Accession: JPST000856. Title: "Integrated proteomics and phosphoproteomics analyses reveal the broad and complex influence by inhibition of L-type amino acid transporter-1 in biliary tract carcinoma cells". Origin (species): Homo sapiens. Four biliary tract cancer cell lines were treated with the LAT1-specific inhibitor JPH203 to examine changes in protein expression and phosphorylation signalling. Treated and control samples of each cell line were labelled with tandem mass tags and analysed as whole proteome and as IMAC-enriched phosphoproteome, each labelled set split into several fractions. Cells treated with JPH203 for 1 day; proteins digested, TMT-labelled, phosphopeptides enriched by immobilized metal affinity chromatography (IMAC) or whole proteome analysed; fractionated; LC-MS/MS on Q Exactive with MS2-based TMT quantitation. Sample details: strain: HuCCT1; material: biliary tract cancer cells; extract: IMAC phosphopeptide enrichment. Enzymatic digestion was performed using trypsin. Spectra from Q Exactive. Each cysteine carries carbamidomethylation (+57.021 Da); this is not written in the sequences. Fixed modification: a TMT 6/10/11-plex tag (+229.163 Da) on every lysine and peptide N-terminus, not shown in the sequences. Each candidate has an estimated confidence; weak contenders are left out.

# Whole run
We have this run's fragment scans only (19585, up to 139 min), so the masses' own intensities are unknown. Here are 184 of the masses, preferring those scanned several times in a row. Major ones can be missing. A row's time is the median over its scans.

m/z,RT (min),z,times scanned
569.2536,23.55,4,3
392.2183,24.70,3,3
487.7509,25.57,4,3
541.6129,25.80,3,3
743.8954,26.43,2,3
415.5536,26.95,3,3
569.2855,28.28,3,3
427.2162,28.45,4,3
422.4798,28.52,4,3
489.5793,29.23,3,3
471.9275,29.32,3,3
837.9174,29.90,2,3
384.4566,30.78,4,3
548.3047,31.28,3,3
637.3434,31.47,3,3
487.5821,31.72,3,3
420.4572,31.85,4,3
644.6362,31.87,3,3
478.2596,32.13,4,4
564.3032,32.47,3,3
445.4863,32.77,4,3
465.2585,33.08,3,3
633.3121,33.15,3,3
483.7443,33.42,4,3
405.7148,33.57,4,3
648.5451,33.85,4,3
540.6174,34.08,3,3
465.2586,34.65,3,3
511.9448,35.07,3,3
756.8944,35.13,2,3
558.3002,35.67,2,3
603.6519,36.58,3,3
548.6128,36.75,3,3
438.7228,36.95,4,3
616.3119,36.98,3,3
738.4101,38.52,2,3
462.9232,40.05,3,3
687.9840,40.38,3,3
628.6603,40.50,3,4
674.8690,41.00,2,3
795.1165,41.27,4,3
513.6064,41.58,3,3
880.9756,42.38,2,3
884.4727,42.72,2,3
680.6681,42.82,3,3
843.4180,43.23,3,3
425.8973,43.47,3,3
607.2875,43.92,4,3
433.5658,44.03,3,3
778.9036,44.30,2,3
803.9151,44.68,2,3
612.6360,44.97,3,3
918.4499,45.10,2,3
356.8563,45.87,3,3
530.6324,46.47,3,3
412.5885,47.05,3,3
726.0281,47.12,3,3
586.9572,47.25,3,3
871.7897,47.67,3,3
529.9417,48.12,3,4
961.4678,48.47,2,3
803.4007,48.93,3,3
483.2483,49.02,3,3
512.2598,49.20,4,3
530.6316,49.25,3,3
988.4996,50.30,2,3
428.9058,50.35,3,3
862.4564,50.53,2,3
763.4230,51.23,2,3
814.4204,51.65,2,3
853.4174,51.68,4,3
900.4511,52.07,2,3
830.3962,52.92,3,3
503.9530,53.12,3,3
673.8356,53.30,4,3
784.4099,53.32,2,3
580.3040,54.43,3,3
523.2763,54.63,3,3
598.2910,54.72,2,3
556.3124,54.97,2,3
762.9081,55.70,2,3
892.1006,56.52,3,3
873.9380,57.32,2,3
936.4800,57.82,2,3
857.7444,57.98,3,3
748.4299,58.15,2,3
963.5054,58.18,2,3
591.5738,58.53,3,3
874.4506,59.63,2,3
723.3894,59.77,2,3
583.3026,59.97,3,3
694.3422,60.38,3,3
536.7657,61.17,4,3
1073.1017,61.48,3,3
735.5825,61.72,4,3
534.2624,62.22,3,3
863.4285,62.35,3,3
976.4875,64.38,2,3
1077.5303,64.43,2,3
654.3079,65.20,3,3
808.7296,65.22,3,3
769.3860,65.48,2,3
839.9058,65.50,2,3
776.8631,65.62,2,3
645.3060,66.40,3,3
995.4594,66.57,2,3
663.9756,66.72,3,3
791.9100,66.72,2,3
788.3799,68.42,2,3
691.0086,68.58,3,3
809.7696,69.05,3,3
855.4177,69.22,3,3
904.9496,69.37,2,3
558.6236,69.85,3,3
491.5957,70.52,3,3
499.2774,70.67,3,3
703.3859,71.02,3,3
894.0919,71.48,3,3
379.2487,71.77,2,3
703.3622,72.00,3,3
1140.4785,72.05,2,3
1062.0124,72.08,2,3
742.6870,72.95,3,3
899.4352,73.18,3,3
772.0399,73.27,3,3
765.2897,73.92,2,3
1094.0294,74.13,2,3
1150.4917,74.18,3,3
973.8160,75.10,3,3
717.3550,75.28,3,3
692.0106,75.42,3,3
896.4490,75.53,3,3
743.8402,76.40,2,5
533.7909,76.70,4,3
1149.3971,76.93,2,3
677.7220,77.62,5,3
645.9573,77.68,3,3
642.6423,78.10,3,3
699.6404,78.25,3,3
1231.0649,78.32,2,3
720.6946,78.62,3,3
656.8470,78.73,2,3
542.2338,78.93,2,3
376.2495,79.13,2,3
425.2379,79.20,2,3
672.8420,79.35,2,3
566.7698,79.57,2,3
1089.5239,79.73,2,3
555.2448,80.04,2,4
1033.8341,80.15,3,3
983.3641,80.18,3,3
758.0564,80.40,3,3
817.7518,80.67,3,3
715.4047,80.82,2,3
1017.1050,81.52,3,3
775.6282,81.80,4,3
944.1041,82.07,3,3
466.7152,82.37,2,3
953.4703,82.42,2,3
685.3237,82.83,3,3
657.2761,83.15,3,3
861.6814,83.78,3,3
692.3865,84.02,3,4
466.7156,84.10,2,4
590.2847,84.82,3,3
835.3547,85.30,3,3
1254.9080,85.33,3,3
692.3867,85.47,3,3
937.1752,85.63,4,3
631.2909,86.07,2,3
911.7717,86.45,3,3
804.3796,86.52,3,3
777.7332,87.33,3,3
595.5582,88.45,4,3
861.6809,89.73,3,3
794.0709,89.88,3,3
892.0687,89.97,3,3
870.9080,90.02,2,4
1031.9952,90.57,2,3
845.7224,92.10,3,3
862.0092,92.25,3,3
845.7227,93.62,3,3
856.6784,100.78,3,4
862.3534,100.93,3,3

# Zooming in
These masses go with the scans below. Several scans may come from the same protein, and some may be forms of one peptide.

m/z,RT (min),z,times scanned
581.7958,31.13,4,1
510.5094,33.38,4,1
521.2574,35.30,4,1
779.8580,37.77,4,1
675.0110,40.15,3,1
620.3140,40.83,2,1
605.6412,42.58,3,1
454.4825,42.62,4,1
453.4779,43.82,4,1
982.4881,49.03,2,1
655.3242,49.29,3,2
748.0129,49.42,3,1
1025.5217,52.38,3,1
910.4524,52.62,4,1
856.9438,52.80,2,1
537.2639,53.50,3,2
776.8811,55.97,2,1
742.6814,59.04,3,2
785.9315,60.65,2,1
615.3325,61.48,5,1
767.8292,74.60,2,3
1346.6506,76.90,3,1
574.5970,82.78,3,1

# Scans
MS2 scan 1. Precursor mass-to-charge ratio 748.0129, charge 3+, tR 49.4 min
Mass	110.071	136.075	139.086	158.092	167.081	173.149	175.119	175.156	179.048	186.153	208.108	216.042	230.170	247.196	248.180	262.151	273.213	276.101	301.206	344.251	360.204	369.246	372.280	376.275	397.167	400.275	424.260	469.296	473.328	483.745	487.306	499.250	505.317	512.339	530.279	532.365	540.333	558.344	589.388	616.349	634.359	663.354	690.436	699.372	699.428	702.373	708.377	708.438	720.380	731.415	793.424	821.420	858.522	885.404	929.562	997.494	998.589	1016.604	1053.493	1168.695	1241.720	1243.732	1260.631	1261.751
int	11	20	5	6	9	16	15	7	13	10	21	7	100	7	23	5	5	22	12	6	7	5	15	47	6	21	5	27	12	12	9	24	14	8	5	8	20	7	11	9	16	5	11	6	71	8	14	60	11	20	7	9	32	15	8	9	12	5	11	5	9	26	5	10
Labelled peaks: 376.275 y1, 505.317 y2, 634.359 y3, 731.415 y4, 360.204 b4++, 487.306 y2-H2O, 616.349 y3-H2O, 702.373 b4-NH3, 136.075 immonium Y, 230.170 whole tag
Best match: RFGEYNSNM[Oxidation]S[Phospho]PEEK
Confidence: tentative
Alternatives: RFGEY[Phospho]NSNM[Oxidation]SPEEK (speculative); RFGEYNS[Phospho]NM[Oxidation]SPEEK (speculative)
Too few site-determining ions to place the modification firmly.
From: Nucleolar protein 14 (NOP14, P78316)

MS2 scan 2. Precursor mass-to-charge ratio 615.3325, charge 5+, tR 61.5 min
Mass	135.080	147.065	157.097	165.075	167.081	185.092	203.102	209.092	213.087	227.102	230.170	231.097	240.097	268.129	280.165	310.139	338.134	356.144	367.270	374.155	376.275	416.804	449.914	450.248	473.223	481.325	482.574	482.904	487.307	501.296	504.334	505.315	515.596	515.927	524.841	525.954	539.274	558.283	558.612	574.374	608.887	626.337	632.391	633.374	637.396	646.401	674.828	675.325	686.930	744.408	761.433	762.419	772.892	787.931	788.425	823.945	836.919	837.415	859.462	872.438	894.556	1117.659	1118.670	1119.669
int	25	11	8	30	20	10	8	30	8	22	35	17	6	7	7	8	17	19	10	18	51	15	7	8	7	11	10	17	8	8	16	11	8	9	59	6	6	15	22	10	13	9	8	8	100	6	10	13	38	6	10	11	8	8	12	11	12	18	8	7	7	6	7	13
Labelled peaks: 376.275 y1, 504.334 y2, 632.391 y3, 761.433 y4, 674.828 b9++, 482.574 b10+++, 772.892 b11++, 515.596 b11+++, 539.274 b12+++, 836.919 b13++, 558.283 b13+++, 872.438 b14++, 744.408 y4-NH3, 787.931 b13-H3PO4++, 230.170 whole tag, 482.904 b10+++ isotope, 515.927 b11+++ isotope, 558.612 b13+++ isotope, 675.325 b9++ isotope, 837.415 b13++ isotope
Best match: RNS[Phospho]VERPAEPVAGAATPSLVEQQK
Confidence: good
Alternatives: none found
From: Death-inducer obliterator 1 (DIDO1, Q9BTC0)

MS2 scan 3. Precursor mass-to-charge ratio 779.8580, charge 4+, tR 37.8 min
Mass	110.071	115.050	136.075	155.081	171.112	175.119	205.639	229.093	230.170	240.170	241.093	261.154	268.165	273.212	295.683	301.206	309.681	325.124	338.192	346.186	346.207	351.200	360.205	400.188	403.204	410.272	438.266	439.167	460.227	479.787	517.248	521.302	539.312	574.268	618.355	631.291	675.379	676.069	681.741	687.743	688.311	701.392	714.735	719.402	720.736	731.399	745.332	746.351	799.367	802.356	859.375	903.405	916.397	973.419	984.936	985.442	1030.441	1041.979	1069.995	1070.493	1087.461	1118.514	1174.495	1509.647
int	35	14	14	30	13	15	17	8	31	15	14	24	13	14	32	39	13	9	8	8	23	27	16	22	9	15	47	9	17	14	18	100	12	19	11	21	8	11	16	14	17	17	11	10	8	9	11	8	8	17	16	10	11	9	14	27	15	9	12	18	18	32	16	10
Labelled peaks: 175.119 y1, 346.186 y4, 403.204 y5, 460.227 y6, 517.248 y7, 574.268 y8, 631.291 y9, 688.311 y10, 745.332 y11, 802.356 y12, 859.375 y13, 916.397 y14, 973.419 y15, 1030.441 y16, 1087.461 y17, 1174.495 y18, 1509.647 y21, 301.206 b1, 438.266 b2, 539.312 b3, 521.302 b3-H2O, 261.154 b3-H2O++, 618.355 b4-H2O, 309.681 b4-H2O++, 719.402 b5-H3PO4, 799.367 b5-H2O, 360.205 b5-H3PO4++, 400.188 b5-H2O++, 273.212 a1, 410.272 a2, 115.050 int. GG, 155.081 int. PG, 171.112 int. GI, 229.093 int. GGGG, 268.165 int. PGI, 110.071 immonium H, 136.075 immonium Y, 230.170 whole tag
Best match: AHTPT[Phospho]PGIYM[Oxidation]GRPTHSGGGGGGGGGGGGGGGGR
Confidence: tentative
Alternatives: AHT[Phospho]PTPGIYM[Oxidation]GRPTHSGGGGGGGGGGGGGGGGR (tentative)
Too few site-determining ions to place the modification firmly.
From: Transformer-2 protein homolog alpha (TRA2A, Q13595)

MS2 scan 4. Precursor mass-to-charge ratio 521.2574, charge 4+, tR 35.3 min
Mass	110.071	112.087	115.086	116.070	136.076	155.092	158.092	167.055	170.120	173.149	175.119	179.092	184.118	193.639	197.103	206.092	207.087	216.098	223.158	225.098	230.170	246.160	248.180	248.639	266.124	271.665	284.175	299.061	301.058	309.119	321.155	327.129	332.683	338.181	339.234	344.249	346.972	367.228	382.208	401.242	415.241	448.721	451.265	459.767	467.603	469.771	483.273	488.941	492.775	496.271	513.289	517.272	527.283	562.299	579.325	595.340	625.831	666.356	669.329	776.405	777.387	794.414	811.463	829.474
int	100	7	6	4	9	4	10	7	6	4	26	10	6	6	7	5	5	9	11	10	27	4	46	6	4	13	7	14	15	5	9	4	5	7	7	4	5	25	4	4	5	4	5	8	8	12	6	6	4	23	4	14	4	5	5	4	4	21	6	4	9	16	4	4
Labelled peaks: 175.119 y1, 338.181 y2, 451.265 y3, 579.325 y4, 666.356 y5, 794.414 y6, 193.639 b1++, 158.092 y1-NH3, 321.155 y2-NH3, 562.299 y4-NH3, 776.405 y6-H2O, 777.387 y6-NH3, 271.665 b3-H3PO4++, 829.474 b6-H3PO4, 415.241 b6-H3PO4++, 527.283 b8-H3PO4++, 110.071 immonium H, 112.087 immonium R-NH3, 136.076 immonium Y, 230.170 whole tag
Best match: RSS[Phospho]LSSHSHQSQIYR
Confidence: tentative
Alternatives: RS[Phospho]SLSSHSHQSQIYR (speculative); RSSLSS[Phospho]HSHQSQIYR (speculative); RSSLSSHS[Phospho]HQSQIYR (speculative)
Too few site-determining ions to place the modification firmly.
From: Protein transport protein Sec16A (SEC16A, O15027)

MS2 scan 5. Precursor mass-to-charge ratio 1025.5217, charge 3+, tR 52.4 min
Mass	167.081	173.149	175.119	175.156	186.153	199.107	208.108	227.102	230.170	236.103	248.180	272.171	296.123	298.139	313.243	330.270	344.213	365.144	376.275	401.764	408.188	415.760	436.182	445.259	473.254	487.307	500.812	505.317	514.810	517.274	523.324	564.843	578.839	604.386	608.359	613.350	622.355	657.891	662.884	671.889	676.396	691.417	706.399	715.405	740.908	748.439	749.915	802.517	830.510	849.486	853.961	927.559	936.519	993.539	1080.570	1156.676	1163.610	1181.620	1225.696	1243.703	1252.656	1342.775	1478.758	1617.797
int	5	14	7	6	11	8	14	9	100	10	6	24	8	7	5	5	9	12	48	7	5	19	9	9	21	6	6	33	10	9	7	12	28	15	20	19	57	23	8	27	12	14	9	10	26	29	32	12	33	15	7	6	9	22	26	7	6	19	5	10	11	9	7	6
Labelled peaks: 376.275 y1, 505.317 y2, 604.386 y3, 691.417 y4, 748.439 y5, 849.486 y6, 936.519 y7, 993.539 y8, 1080.570 y9, 1181.620 y10, 1252.656 y11, 1478.758 y13, 344.213 b1, 473.254 b2, 830.510 b3, 415.760 b3++, 927.559 b4, 514.810 b5++, 1156.676 b6, 578.839 b6++, 1243.703 b7, 622.355 b7++, 1342.775 b8, 671.889 b8++, 715.405 b9++, 487.307 y2-H2O, 1163.610 y10-H2O, 1225.696 b7-H2O, 613.350 b7-H2O++, 662.884 b8-H2O++, 706.399 b9-H2O++, 749.915 b10-H3PO4++, 445.259 a2, 802.517 a3, 199.107 int. PT, 227.102 int. PE, 298.139 int. PEA, 230.170 whole tag
Best match: NEKPTQSVSS[Phospho]PEATSGSTGSVEK
Confidence: good
Alternatives: NEKPTQSVS[Phospho]SPEATSGSTGSVEK (speculative)
Too few site-determining ions to place the modification firmly.
From: Histone-lysine N-methyltransferase NSD3 (NSD3, Q9BZ95)

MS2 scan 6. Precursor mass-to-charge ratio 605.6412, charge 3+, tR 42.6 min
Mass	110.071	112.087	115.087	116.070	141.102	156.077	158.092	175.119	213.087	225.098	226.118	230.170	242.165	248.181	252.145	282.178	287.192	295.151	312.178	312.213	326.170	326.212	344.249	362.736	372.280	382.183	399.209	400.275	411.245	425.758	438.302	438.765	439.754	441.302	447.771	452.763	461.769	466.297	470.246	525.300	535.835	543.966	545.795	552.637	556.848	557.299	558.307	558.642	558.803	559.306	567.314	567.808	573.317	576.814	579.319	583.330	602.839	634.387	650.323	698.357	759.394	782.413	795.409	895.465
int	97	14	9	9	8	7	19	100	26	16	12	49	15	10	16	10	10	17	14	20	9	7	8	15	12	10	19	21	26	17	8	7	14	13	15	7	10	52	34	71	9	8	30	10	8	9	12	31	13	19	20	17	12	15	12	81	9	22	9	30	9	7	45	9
Labelled peaks: 175.119 y1, 312.178 y2, 399.209 y3, 470.246 y4, 583.330 y5, 698.357 y6, 795.409 y7, 242.165 b2++, 326.212 b4++, 158.092 y1-NH3, 295.151 y2-NH3, 382.183 y3-NH3, 466.297 b2-NH3, 282.178 b3-NH3++, 634.387 b4-NH3, 411.245 b6-H3PO4++, 461.769 b7-H3PO4++, 567.808 b9-H3PO4++, 213.087 int. PD, 225.098 int. SH, 326.170 int. PDL, 110.071 immonium H, 112.087 immonium R-NH3, 230.170 whole tag
Best match: PRPATS[Phospho]TPDLASHR
Confidence: tentative
Alternatives: PRPAT[Phospho]STPDLASHR (speculative); PRPATST[Phospho]PDLASHR (speculative)
Too few site-determining ions to place the modification firmly.
From: Tyrosine-protein phosphatase non-receptor type 14 (PTPN14, Q15678)

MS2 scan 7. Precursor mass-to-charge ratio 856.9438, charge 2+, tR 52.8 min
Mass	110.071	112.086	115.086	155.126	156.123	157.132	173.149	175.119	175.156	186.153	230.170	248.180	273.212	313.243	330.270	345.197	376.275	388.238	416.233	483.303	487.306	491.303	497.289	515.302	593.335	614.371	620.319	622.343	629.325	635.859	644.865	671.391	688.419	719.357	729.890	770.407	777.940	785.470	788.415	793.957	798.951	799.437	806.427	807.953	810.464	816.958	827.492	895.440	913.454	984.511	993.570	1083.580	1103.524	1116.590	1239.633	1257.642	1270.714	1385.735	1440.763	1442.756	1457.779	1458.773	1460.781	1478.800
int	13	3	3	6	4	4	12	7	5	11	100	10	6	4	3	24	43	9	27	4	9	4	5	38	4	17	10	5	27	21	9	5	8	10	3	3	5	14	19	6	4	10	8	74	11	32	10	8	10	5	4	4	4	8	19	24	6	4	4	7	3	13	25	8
Labelled peaks: 376.275 y1, 491.303 y2, 622.343 y3, 345.197 b1, 416.233 b2, 515.302 b3, 614.371 b4, 671.391 b5, 827.492 b6, 788.415 y5-H3PO4, 1270.714 y10-H3PO4, 635.859 y10-H3PO4++, 497.289 b3-H2O, 810.464 b6-NH3, 993.570 b8-H3PO4, 1239.633 b10-H3PO4, 620.319 b10-H3PO4++, 388.238 a2, 487.306 a3, 807.953 p-H3PO4++, 112.086 immonium R-NH3, 230.170 whole tag
Best match: DAVVGRPS[Phospho]MDK
Confidence: firm
Alternatives: none found
From: Atlastin-3 (ATL3, Q6DD88)

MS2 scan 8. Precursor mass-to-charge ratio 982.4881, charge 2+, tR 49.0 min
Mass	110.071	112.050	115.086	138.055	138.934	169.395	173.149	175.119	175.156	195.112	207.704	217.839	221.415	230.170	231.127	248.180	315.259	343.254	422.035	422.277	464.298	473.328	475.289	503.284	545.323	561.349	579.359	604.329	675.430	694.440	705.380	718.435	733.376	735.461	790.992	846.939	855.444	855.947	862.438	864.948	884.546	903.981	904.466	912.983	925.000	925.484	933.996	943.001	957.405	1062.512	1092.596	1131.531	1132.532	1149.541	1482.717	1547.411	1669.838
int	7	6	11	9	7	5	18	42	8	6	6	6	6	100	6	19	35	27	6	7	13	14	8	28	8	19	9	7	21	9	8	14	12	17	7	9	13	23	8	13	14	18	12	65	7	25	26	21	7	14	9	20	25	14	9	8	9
Labelled peaks: 175.119 y1, 735.461 y6, 343.254 b1, 503.284 b2, 604.329 b3, 733.376 b4, 1062.512 b7, 718.435 y6-NH3, 1131.531 b8-H3PO4, 315.259 a1, 475.289 a2, 705.380 a4, 464.298 int. PPIR, 561.349 int. PPPIR, 230.170 whole tag, 1132.532 b8-H3PO4 isotope
Best match: ICTEQSNS[Phospho]PPPIRR
Confidence: firm
Alternatives: none found
From: Tyrosine-protein phosphatase non-receptor type 14 (PTPN14, Q15678)

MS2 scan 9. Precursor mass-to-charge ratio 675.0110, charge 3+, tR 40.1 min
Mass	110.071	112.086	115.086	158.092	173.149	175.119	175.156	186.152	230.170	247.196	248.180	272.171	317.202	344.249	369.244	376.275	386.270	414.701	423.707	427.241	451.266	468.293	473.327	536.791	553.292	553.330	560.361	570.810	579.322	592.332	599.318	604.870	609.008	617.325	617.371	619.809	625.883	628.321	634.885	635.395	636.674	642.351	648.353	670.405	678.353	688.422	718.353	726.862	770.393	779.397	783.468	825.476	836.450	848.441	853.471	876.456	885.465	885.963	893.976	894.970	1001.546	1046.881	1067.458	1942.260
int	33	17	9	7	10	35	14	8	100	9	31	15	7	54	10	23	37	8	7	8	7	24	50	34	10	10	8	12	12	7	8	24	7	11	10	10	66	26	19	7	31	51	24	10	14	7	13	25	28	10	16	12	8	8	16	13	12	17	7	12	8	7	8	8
Labelled peaks: 376.275 y1, 473.327 y2, 386.270 b1, 853.471 b6, 427.241 b6++, 570.810 b8++, 628.321 b9++, 670.405 y4-H3PO4, 536.791 y7-H3PO4++, 678.353 y10-H3PO4++, 770.393 y12-H3PO4++, 553.330 b3-NH3, 836.450 b6-NH3, 619.809 b9-NH3++, 726.862 b11-H3PO4++, 825.476 a6, 642.351 p-H3PO4+++, 112.086 immonium R-NH3, 230.170 whole tag
Best match: RPSPGEMRDQS[Phospho]PK
Confidence: firm
Alternatives: none found
From: Phostensin (PPP1R18, Q6NYC8)

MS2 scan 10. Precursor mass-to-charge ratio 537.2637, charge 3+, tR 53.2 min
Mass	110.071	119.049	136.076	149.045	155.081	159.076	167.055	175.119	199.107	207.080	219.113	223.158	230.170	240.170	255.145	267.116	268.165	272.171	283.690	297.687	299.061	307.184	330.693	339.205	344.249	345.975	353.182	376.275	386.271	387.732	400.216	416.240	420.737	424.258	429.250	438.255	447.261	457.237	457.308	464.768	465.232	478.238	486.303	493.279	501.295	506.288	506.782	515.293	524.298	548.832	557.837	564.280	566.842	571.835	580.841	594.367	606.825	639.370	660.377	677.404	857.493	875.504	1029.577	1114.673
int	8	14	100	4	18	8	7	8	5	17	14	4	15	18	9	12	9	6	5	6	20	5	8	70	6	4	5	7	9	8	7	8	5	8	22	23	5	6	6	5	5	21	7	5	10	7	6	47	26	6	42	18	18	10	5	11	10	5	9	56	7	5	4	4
Labelled peaks: 207.080 y2, 386.271 b1, 457.308 b2, 594.367 b3, 297.687 b3++, 564.280 b8++, 677.404 b4-H3PO4, 339.205 b4-H3PO4++, 387.732 b5-H3PO4++, 875.504 b6-H3PO4, 438.255 b6-H3PO4++, 478.238 b6-H2O++, 1029.577 b8-H3PO4, 515.293 b8-H3PO4++, 571.835 b9-H3PO4++, 155.081 int. PG, 199.107 int. PT, 268.165 int. PGI, 353.182 int. PTPG, 110.071 immonium H, 136.076 immonium Y, 230.170 whole tag
Best match: RAHT[Phospho]PTPGIYMG
Confidence: firm
Alternatives: none found
From: Transformer-2 protein homolog alpha (TRA2A, Q13595)

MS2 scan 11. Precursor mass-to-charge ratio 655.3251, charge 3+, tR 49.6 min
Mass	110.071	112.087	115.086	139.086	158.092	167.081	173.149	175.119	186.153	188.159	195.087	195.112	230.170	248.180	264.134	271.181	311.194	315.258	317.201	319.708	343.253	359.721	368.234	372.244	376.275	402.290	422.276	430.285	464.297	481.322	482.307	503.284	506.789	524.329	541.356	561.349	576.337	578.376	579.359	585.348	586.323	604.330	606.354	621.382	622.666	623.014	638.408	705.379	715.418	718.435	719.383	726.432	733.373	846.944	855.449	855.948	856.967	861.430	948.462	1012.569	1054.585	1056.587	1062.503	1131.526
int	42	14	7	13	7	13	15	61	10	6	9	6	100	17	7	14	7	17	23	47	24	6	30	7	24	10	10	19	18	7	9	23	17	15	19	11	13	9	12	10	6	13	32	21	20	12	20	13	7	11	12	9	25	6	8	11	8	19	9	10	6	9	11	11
Same neutral mass as scan 8, in a different charge state. The peaks in common include that scan's b1, b2, b3, b4, b7 and y1.
Labelled peaks: 175.119 y1, 541.356 y4, 271.181 y4++, 638.408 y5, 319.708 y5++, 368.234 y6++, 343.253 b1, 503.284 b2, 604.330 b3, 733.373 b4, 861.430 b5, 948.462 b6, 1062.503 b7, 158.092 y1-NH3, 524.329 y4-NH3, 621.382 y5-NH3, 311.194 y5-NH3++, 718.435 y6-NH3, 359.721 y6-NH3++, 586.323 b3-H2O, 1131.526 b8-H3PO4, 315.258 a1, 576.337 a3, 705.379 a4, 622.666 p-H3PO4+++, 195.112 int. PP, 464.297 int. PPIR, 561.349 int. PPPIR, 112.087 immonium R-NH3, 230.170 whole tag
Best match: ICTEQSNS[Phospho]PPPIRR
Confidence: firm
Alternatives: none found
From: Tyrosine-protein phosphatase non-receptor type 14 (PTPN14, Q15678)

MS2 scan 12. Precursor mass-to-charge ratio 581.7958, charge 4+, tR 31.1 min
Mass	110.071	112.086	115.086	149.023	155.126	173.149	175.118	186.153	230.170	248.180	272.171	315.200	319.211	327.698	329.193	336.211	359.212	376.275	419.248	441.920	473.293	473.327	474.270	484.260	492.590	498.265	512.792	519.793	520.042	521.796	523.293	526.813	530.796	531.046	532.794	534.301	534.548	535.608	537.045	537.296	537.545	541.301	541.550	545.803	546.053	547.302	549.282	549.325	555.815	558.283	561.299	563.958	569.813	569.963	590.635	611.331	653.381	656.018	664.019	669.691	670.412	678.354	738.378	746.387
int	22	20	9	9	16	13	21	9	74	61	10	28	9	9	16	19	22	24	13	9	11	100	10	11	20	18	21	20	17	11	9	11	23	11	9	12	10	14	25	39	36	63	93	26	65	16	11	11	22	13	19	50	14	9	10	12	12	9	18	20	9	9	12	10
Labelled peaks: 376.275 y1, 473.327 y2, 359.212 b1, 336.211 b3++, 569.813 b8++, 670.412 y4-H3PO4, 327.698 b3-NH3++, 419.248 b5-H2O++, 561.299 b8-NH3++, 112.086 immonium R-NH3, 230.170 whole tag
Best match: ERRPSPGEM[Oxidation]RDQS[Phospho]PK
Confidence: tentative
Alternatives: ERRPS[Phospho]PGEM[Oxidation]RDQSPK (speculative)
Too few site-determining ions to place the modification firmly.
From: Phostensin (PPP1R18, Q6NYC8)

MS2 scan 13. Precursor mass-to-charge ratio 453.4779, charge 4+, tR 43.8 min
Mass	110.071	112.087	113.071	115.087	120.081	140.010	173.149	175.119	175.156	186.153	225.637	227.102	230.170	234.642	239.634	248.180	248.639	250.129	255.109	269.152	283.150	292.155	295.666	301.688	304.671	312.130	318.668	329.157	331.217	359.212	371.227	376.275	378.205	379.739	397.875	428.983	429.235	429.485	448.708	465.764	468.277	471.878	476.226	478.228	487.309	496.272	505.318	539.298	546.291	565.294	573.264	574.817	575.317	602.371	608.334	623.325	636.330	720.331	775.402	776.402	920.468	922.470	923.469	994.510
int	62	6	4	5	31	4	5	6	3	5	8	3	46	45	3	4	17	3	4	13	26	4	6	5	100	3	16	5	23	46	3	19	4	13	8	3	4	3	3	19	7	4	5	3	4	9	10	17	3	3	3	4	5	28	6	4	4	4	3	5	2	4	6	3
Labelled peaks: 376.275 y1, 505.318 y2, 602.371 y3, 301.688 y3++, 379.739 y4++, 465.764 y6++, 539.298 y7++, 574.817 y8++, 359.212 b1, 496.272 b2, 248.639 b2++, 487.309 y2-H2O, 371.227 y4-NH3++, 239.634 b2-H2O++, 565.294 b3-H3PO4, 283.150 b3-H3PO4++, 636.330 b4-H3PO4, 318.668 b4-H3PO4++, 478.228 b7-H3PO4++, 331.217 a1, 468.277 a2, 428.983 p-H3PO4++++, 227.102 int. PE, 329.157 int. GDR, 476.226 int. FGDR, 110.071 immonium H, 112.087 immonium R-NH3, 120.081 immonium F, 230.170 whole tag, 429.235 p-H3PO4++++ isotope, 429.485 p-H3PO4++++ 2nd isotope, 575.317 y8++ isotope
Best match: EHS[Phospho]AFGDRPEK
Confidence: firm
Alternatives: none found
From: Protein transport protein Sec16A (SEC16A, O15027)

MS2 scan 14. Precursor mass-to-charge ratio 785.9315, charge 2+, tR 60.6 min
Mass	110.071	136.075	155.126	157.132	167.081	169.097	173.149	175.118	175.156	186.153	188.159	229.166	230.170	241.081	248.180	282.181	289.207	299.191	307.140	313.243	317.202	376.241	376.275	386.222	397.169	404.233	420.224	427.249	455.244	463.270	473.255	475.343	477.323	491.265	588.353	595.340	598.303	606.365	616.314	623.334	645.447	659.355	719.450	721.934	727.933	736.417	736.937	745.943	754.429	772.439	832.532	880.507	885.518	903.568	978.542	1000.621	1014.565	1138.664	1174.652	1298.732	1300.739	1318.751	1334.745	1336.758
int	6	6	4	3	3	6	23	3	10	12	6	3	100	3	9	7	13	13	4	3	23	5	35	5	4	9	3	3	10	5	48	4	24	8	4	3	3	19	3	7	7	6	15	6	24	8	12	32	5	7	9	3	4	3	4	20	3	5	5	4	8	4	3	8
Labelled peaks: 376.275 y1, 477.323 y2, 606.365 y3, 719.450 y4, 832.532 y5, 903.568 y6, 1000.621 y7, 317.202 b1, 404.233 b2, 588.353 y3-H2O, 386.222 b2-H2O, 473.255 b3-H3PO4, 754.429 b6-H3PO4, 289.207 a1, 376.241 a2, 736.937 p-H3PO4++, 282.181 int. PAL, 230.170 whole tag
Best match: SSS[Phospho]PALIETK
Confidence: firm
Alternatives: none found
From: Adenylate cyclase type 3 (ADCY3, O60266)

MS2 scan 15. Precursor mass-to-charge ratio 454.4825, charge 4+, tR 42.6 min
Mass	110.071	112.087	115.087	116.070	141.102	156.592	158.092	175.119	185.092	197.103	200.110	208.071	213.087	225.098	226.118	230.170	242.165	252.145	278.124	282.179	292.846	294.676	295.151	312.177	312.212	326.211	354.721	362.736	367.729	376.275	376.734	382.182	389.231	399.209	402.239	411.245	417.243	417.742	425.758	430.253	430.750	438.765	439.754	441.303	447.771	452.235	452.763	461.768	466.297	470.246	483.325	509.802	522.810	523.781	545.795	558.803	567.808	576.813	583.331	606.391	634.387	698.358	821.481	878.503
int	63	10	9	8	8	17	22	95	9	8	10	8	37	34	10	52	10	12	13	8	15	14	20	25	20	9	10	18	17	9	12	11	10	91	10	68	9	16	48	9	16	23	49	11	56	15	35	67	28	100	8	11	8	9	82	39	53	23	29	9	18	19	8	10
Labelled peaks: 175.119 y1, 312.177 y2, 156.592 y2++, 399.209 y3, 200.110 y3++, 470.246 y4, 583.331 y5, 698.358 y6, 483.325 b2, 242.165 b2++, 326.211 b4++, 376.734 b5++, 158.092 y1-NH3, 295.151 y2-NH3, 382.182 y3-NH3, 452.235 y4-H2O, 466.297 b2-NH3, 282.179 b3-NH3++, 634.387 b4-NH3, 367.729 b5-H2O++, 821.481 b6-H3PO4, 411.245 b6-H3PO4++, 461.768 b7-H3PO4++, 567.808 b9-H3PO4++, 185.092 int. PD-CO, 197.103 int. SH-CO, 213.087 int. PD, 225.098 int. SH, 110.071 immonium H, 112.087 immonium R-NH3, 230.170 whole tag
Best match: PRPATS[Phospho]TPDLASHR
Confidence: fair
Alternatives: PRPAT[Phospho]STPDLASHR (speculative); PRPATST[Phospho]PDLASHR (speculative)
Too few site-determining ions to place the modification firmly.
From: Tyrosine-protein phosphatase non-receptor type 14 (PTPN14, Q15678)

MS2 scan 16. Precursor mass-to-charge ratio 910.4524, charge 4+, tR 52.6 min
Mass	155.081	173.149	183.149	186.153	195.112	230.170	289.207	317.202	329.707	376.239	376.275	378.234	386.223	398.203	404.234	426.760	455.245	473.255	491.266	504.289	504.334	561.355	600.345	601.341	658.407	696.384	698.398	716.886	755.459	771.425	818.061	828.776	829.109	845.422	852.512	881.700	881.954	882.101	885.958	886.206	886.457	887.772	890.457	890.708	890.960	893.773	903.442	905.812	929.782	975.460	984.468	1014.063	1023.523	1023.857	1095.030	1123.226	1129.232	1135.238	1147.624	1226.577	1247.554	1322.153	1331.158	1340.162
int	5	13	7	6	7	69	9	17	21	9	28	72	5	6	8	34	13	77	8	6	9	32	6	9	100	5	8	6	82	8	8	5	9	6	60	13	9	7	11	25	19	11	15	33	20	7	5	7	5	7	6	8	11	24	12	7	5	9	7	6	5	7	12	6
Labelled peaks: 376.275 y1, 504.334 y2, 561.355 y3, 658.407 y4, 329.707 y4++, 755.459 y5, 378.234 y5++, 852.512 y6, 426.760 y6++, 317.202 b1, 404.234 b2, 491.266 b3, 845.422 b7, 1247.554 b11, 1147.624 y20-H3PO4++, 386.223 b2-H2O, 473.255 b3-H2O, 984.468 b17-NH3++, 289.207 a1, 376.239 a2, 885.958 p-H3PO4++++, 155.081 int. PG, 195.112 int. PP, 230.170 whole tag, 886.206 p-H3PO4++++ isotope, 886.457 p-H3PO4++++ 2nd isotope
Best match: SSSPAGETEGDREPQARPGEGT[Phospho]APLPPPGQK
Confidence: tentative
Alternatives: SSSPAGET[Phospho]EGDREPQARPGEGTAPLPPPGQK (speculative); SSS[Phospho]PAGETEGDREPQARPGEGTAPLPPPGQK (speculative)
Too few site-determining ions to place the modification firmly.
From: Death-inducer obliterator 1 (DIDO1, Q9BTC0)

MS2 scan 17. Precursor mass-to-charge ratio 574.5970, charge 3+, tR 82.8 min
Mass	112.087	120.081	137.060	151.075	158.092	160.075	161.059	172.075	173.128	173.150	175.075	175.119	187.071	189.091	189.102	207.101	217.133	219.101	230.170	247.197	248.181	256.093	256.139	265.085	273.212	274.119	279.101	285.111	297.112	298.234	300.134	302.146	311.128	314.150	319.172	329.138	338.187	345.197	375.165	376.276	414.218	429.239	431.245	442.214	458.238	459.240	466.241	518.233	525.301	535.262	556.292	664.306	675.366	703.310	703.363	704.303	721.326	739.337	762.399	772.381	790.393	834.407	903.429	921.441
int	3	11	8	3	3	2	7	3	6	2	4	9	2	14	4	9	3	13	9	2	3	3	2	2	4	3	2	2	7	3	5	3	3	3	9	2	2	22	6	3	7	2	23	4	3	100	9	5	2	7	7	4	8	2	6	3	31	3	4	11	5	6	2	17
Labelled peaks: 175.119 y1, 319.172 y3, 466.241 y4, 345.197 b1, 459.240 b2, 556.292 b3, 703.363 b4, 790.393 b5, 158.092 y1-NH3, 302.146 y3-NH3, 535.262 y5-H3PO4, 664.306 y6-H3PO4, 721.326 y7-H3PO4, 834.407 y8-H3PO4, 921.441 y9-H3PO4, 442.214 b2-NH3, 772.381 b5-H2O, 431.245 a2, 675.366 a4, 762.399 a5, 187.071 int. GE, 112.087 immonium R-NH3, 120.081 immonium F, 230.170 whole tag
Best match: DNPFSLGES[Phospho]FGSR
Confidence: firm
Alternatives: none found
From: ADP-ribosylation factor GTPase-activating protein 2 (ARFGAP2, Q8N6H7)

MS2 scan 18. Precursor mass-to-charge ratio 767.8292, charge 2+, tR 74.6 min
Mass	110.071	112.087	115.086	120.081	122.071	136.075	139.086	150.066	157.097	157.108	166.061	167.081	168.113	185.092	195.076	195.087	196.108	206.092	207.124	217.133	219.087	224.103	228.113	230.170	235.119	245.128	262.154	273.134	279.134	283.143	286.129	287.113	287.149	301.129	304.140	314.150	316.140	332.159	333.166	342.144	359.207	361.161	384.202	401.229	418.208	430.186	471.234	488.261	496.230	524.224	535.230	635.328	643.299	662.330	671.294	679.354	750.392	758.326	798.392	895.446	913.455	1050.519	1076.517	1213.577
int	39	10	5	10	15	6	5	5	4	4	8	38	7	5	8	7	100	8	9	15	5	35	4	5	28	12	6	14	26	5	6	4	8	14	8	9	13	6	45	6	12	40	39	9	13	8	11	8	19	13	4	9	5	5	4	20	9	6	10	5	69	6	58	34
Labelled peaks: no assignments
Best match: unknown

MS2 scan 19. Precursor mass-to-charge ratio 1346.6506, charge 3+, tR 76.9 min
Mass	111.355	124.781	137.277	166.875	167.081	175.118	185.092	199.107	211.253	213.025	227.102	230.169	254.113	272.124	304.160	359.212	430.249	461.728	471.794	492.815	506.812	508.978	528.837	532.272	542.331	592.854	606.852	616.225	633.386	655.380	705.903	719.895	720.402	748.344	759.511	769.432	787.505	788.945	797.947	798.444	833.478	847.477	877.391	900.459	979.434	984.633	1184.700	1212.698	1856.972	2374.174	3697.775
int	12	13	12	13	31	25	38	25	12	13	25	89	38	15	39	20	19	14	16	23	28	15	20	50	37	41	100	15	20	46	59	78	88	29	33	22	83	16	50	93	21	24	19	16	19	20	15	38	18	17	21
Labelled peaks: 175.118 y1, 304.160 y2, 532.272 y4, 748.344 y6, 877.391 y7, 359.212 b1, 430.249 b2, 787.505 b3, 506.812 b6++, 542.331 b7++, 1212.698 b8, 606.852 b8++, 655.380 b9++, 719.895 b10++, 769.432 b11++, 797.947 b12++, 847.477 b13++, 788.945 b12-H2O++, 759.511 a3, 1184.700 a8, 167.081 int. PS-H2O, 185.092 int. PS, 199.107 int. EP-CO, 227.102 int. EP, 254.113 int. AAE-H2O, 272.124 int. AAE, 230.169 whole tag, 720.402 b10++ isotope, 798.444 b12++ isotope
Best match: EAKPGAAEPEVGVPSSLS[Phospho]PSSPSSSWTETDVEER
Confidence: speculative
Alternatives: EAKPGAAEPEVGVPSSLSPSS[Phospho]PSSSWTETDVEER (speculative); EAKPGAAEPEVGVPSSLSPSSPSSS[Phospho]WTETDVEER (speculative); EAKPGAAEPEVGVPSSLSPSSPSS[Phospho]SWTETDVEER (speculative)
Too few site-determining ions to place the modification firmly.
From: 2',5'-phosphodiesterase 12 (PDE12, Q6L8Q7), if the peptide is right

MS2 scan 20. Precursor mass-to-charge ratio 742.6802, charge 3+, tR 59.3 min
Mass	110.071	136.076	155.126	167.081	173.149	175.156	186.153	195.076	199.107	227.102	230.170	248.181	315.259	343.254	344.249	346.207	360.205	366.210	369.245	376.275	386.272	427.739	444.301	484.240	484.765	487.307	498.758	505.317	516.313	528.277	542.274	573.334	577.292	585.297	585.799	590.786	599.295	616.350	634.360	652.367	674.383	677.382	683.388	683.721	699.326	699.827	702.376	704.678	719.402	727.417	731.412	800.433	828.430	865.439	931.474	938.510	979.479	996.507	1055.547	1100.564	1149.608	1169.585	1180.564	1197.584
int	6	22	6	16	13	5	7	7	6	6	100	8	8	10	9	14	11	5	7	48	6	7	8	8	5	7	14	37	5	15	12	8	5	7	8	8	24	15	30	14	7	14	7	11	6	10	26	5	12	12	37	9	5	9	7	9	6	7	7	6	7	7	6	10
Labelled peaks: 376.275 y1, 505.317 y2, 634.360 y3, 731.412 y4, 366.210 y4++, 386.272 b1, 719.402 b4, 360.205 b4++, 996.507 b6, 498.758 b6++, 542.274 b7++, 1197.584 b8, 599.295 b8++, 487.307 y2-H2O, 616.350 y3-H2O, 800.433 y5-H3PO4, 931.474 y6-H3PO4, 516.313 b2-NH3, 573.334 b3-NH3, 702.376 b4-NH3, 865.439 b5-NH3, 979.479 b6-NH3, 1180.564 b8-NH3, 590.786 b8-NH3++, 699.326 b10-H3PO4++, 1169.585 a8, 199.107 int. PE-CO, 227.102 int. PE, 136.076 immonium Y, 230.170 whole tag, 699.827 b10-H3PO4++ isotope
Best match: RFGEYNSNMS[Phospho]PEEK
Confidence: firm
Alternatives: none found
From: Nucleolar protein 14 (NOP14, P78316)

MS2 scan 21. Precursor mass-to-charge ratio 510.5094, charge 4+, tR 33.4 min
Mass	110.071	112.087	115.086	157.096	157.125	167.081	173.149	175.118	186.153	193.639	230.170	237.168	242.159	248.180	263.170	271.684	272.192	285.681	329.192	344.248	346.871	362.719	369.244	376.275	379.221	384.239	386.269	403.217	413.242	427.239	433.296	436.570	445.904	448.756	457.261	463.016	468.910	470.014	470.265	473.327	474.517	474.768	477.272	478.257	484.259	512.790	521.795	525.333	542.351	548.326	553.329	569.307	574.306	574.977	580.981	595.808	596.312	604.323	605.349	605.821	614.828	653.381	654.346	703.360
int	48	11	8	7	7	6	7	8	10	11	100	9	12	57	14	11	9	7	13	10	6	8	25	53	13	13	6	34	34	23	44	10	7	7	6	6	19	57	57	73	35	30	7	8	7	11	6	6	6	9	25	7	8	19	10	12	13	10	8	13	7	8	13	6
Compared with scan 9, this peptide measures about 16.00 Da heavier. Recurring here: scan 9's b1, b6++, y1 and y2.
Labelled peaks: 376.275 y1, 473.327 y2, 237.168 y2++, 386.269 b1, 193.639 b1++, 285.681 b3++, 362.719 b5++, 427.239 b6++, 553.329 b3-NH3, 112.087 immonium R-NH3, 230.170 whole tag
Best match: RPSPGEM[Oxidation]RDQS[Phospho]PK
Confidence: firm
Alternatives: none found
From: Phostensin (PPP1R18, Q6NYC8)

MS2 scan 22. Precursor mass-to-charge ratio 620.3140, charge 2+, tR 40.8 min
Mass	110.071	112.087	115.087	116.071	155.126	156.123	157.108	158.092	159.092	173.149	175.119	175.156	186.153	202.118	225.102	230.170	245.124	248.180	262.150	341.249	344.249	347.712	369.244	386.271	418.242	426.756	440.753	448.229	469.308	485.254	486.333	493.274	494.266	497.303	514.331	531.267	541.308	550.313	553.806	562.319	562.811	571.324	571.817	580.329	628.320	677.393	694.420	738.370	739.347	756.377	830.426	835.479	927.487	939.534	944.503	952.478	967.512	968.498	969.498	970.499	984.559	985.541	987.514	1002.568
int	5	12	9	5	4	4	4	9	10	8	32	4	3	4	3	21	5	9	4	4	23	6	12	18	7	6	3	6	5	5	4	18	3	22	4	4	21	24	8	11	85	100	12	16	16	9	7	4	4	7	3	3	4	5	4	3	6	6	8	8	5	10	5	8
Labelled peaks: 175.119 y1, 262.150 y2, 448.229 y3, 386.271 b1, 514.331 b2, 157.108 y1-H2O, 158.092 y1-NH3, 245.124 y2-NH3, 531.267 y4-H3PO4, 628.320 y5-H3PO4, 756.377 y6-H3PO4, 497.303 b2-NH3, 694.420 b4-H3PO4, 347.712 b4-H3PO4++, 440.753 b5-H3PO4++, 486.333 a2, 571.324 p-H3PO4++, 112.087 immonium R-NH3, 159.092 immonium W, 230.170 whole tag
Best match: RQPT[Phospho]WSR
Confidence: firm
Alternatives: none found
From: Tyrosine-protein phosphatase non-receptor type 14 (PTPN14, Q15678)

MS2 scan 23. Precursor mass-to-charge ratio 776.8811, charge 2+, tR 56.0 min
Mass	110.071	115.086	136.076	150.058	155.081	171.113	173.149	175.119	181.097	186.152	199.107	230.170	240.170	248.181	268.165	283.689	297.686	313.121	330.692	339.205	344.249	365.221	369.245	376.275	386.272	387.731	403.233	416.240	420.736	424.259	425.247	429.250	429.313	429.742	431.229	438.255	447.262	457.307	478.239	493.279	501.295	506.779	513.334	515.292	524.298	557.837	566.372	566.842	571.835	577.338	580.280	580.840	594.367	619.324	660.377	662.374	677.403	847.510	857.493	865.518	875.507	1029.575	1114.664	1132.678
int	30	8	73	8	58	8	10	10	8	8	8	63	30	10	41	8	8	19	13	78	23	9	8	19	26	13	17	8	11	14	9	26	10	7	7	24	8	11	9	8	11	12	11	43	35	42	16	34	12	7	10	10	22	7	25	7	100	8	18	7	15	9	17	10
Against scan 10, the neutral mass is about 57.02 Da lighter. Recurring here: that scan's b1, b2 and b3. Moved by the same mass: that scan's y2 to 150.058 (y1 here).
Labelled peaks: 150.058 y1, 313.121 y2, 580.280 y5, 386.272 b1, 457.307 b2, 594.367 b3, 577.338 b3-NH3, 677.403 b4-H3PO4, 387.731 b5-H3PO4++, 875.507 b6-H3PO4, 438.255 b6-H3PO4++, 478.239 b6-H2O++, 1029.575 b8-H3PO4, 515.292 b8-H3PO4++, 571.835 b9-H3PO4++, 429.313 a2, 566.372 a3, 268.165 int. PGI, 431.229 int. PGIY, 110.071 immonium H, 136.076 immonium Y, 230.170 whole tag
Best match: RAHT[Phospho]PTPGIYM
Confidence: firm
Alternatives: none found
From: Transformer-2 protein homolog alpha (TRA2A, Q13595)

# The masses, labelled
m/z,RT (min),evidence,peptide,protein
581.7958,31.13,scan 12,ERRPSPGEM[Oxidation]RDQS[Phospho]PK (site uncertain),PPP1R18
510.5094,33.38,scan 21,RPSPGEM[Oxidation]RDQS[Phospho]PK,PPP1R18
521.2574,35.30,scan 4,RSS[Phospho]LSSHSHQSQIYR (site uncertain),SEC16A
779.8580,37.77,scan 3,AHTPT[Phospho]PGIYM[Oxidation]GRPTHSGGGGGGGGGGGGGGGGR (site uncertain),TRA2A
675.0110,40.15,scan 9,RPSPGEMRDQS[Phospho]PK,PPP1R18
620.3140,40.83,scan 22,RQPT[Phospho]WSR,PTPN14
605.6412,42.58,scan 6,PRPATS[Phospho]TPDLASHR (site uncertain),PTPN14
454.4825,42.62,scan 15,PRPATS[Phospho]TPDLASHR (site uncertain),PTPN14
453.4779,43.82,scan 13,EHS[Phospho]AFGDRPEK,SEC16A
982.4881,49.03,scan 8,ICTEQSNS[Phospho]PPPIRR,PTPN14
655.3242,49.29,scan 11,ICTEQSNS[Phospho]PPPIRR,PTPN14
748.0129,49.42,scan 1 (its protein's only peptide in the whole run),RFGEYNSNM[Oxidation]S[Phospho]PEEK (site uncertain),NOP14 (rests on one peptide)
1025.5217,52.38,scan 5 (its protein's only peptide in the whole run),NEKPTQSVSS[Phospho]PEATSGSTGSVEK (site uncertain),NSD3 (rests on one peptide)
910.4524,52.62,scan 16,SSSPAGETEGDREPQARPGEGT[Phospho]APLPPPGQK (site uncertain),DIDO1
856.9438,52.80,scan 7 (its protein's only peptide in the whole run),DAVVGRPS[Phospho]MDK,ATL3 (rests on one peptide)
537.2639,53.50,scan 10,RAHT[Phospho]PTPGIYMG,TRA2A
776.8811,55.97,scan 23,RAHT[Phospho]PTPGIYM,TRA2A
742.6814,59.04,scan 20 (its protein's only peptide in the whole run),RFGEYNSNMS[Phospho]PEEK,NOP14 (rests on one peptide)
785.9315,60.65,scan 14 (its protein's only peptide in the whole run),SSS[Phospho]PALIETK,ADCY3 (rests on one peptide)
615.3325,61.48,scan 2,RNS[Phospho]VERPAEPVAGAATPSLVEQQK,DIDO1
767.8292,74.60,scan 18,unassigned,-
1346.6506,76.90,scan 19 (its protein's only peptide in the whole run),EAKPGAAEPEVGVPSSLS[Phospho]PSSPSSSWTETDVEER (only a guess),"PDE12, if the peptide is right (rests on one peptide)"
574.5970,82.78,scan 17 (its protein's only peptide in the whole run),DNPFSLGES[Phospho]FGSR,ARFGAP2 (rests on one peptide)

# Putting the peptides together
- Scans 2 and 16: 2 peptides of Death-inducer obliterator 1 (DIDO1, Q9BTC0). These scans cover residues 1454-1477 and 1712-1742 of its 2240 residues.
- Scans 3, 10 and 23: 3 peptides of Transformer-2 protein homolog alpha (TRA2A, Q13595). These scans cover residues 199-232 of its 282 residues.
- Scans 4 and 13: 2 peptides of Protein transport protein Sec16A (SEC16A, O15027). These scans cover residues 1303-1313 and 1367-1381 of its 2357 residues.
- Scans 6, 8, 11, 15 and 22: 3 peptides of Tyrosine-protein phosphatase non-receptor type 14 (PTPN14, Q15678). These scans cover residues 307-326 and 573-586 of its 1187 residues.
- Scans 9, 12 and 21: 2 peptides of Phostensin (PPP1R18, Q6NYC8). These scans cover residues 121-135 of its 613 residues.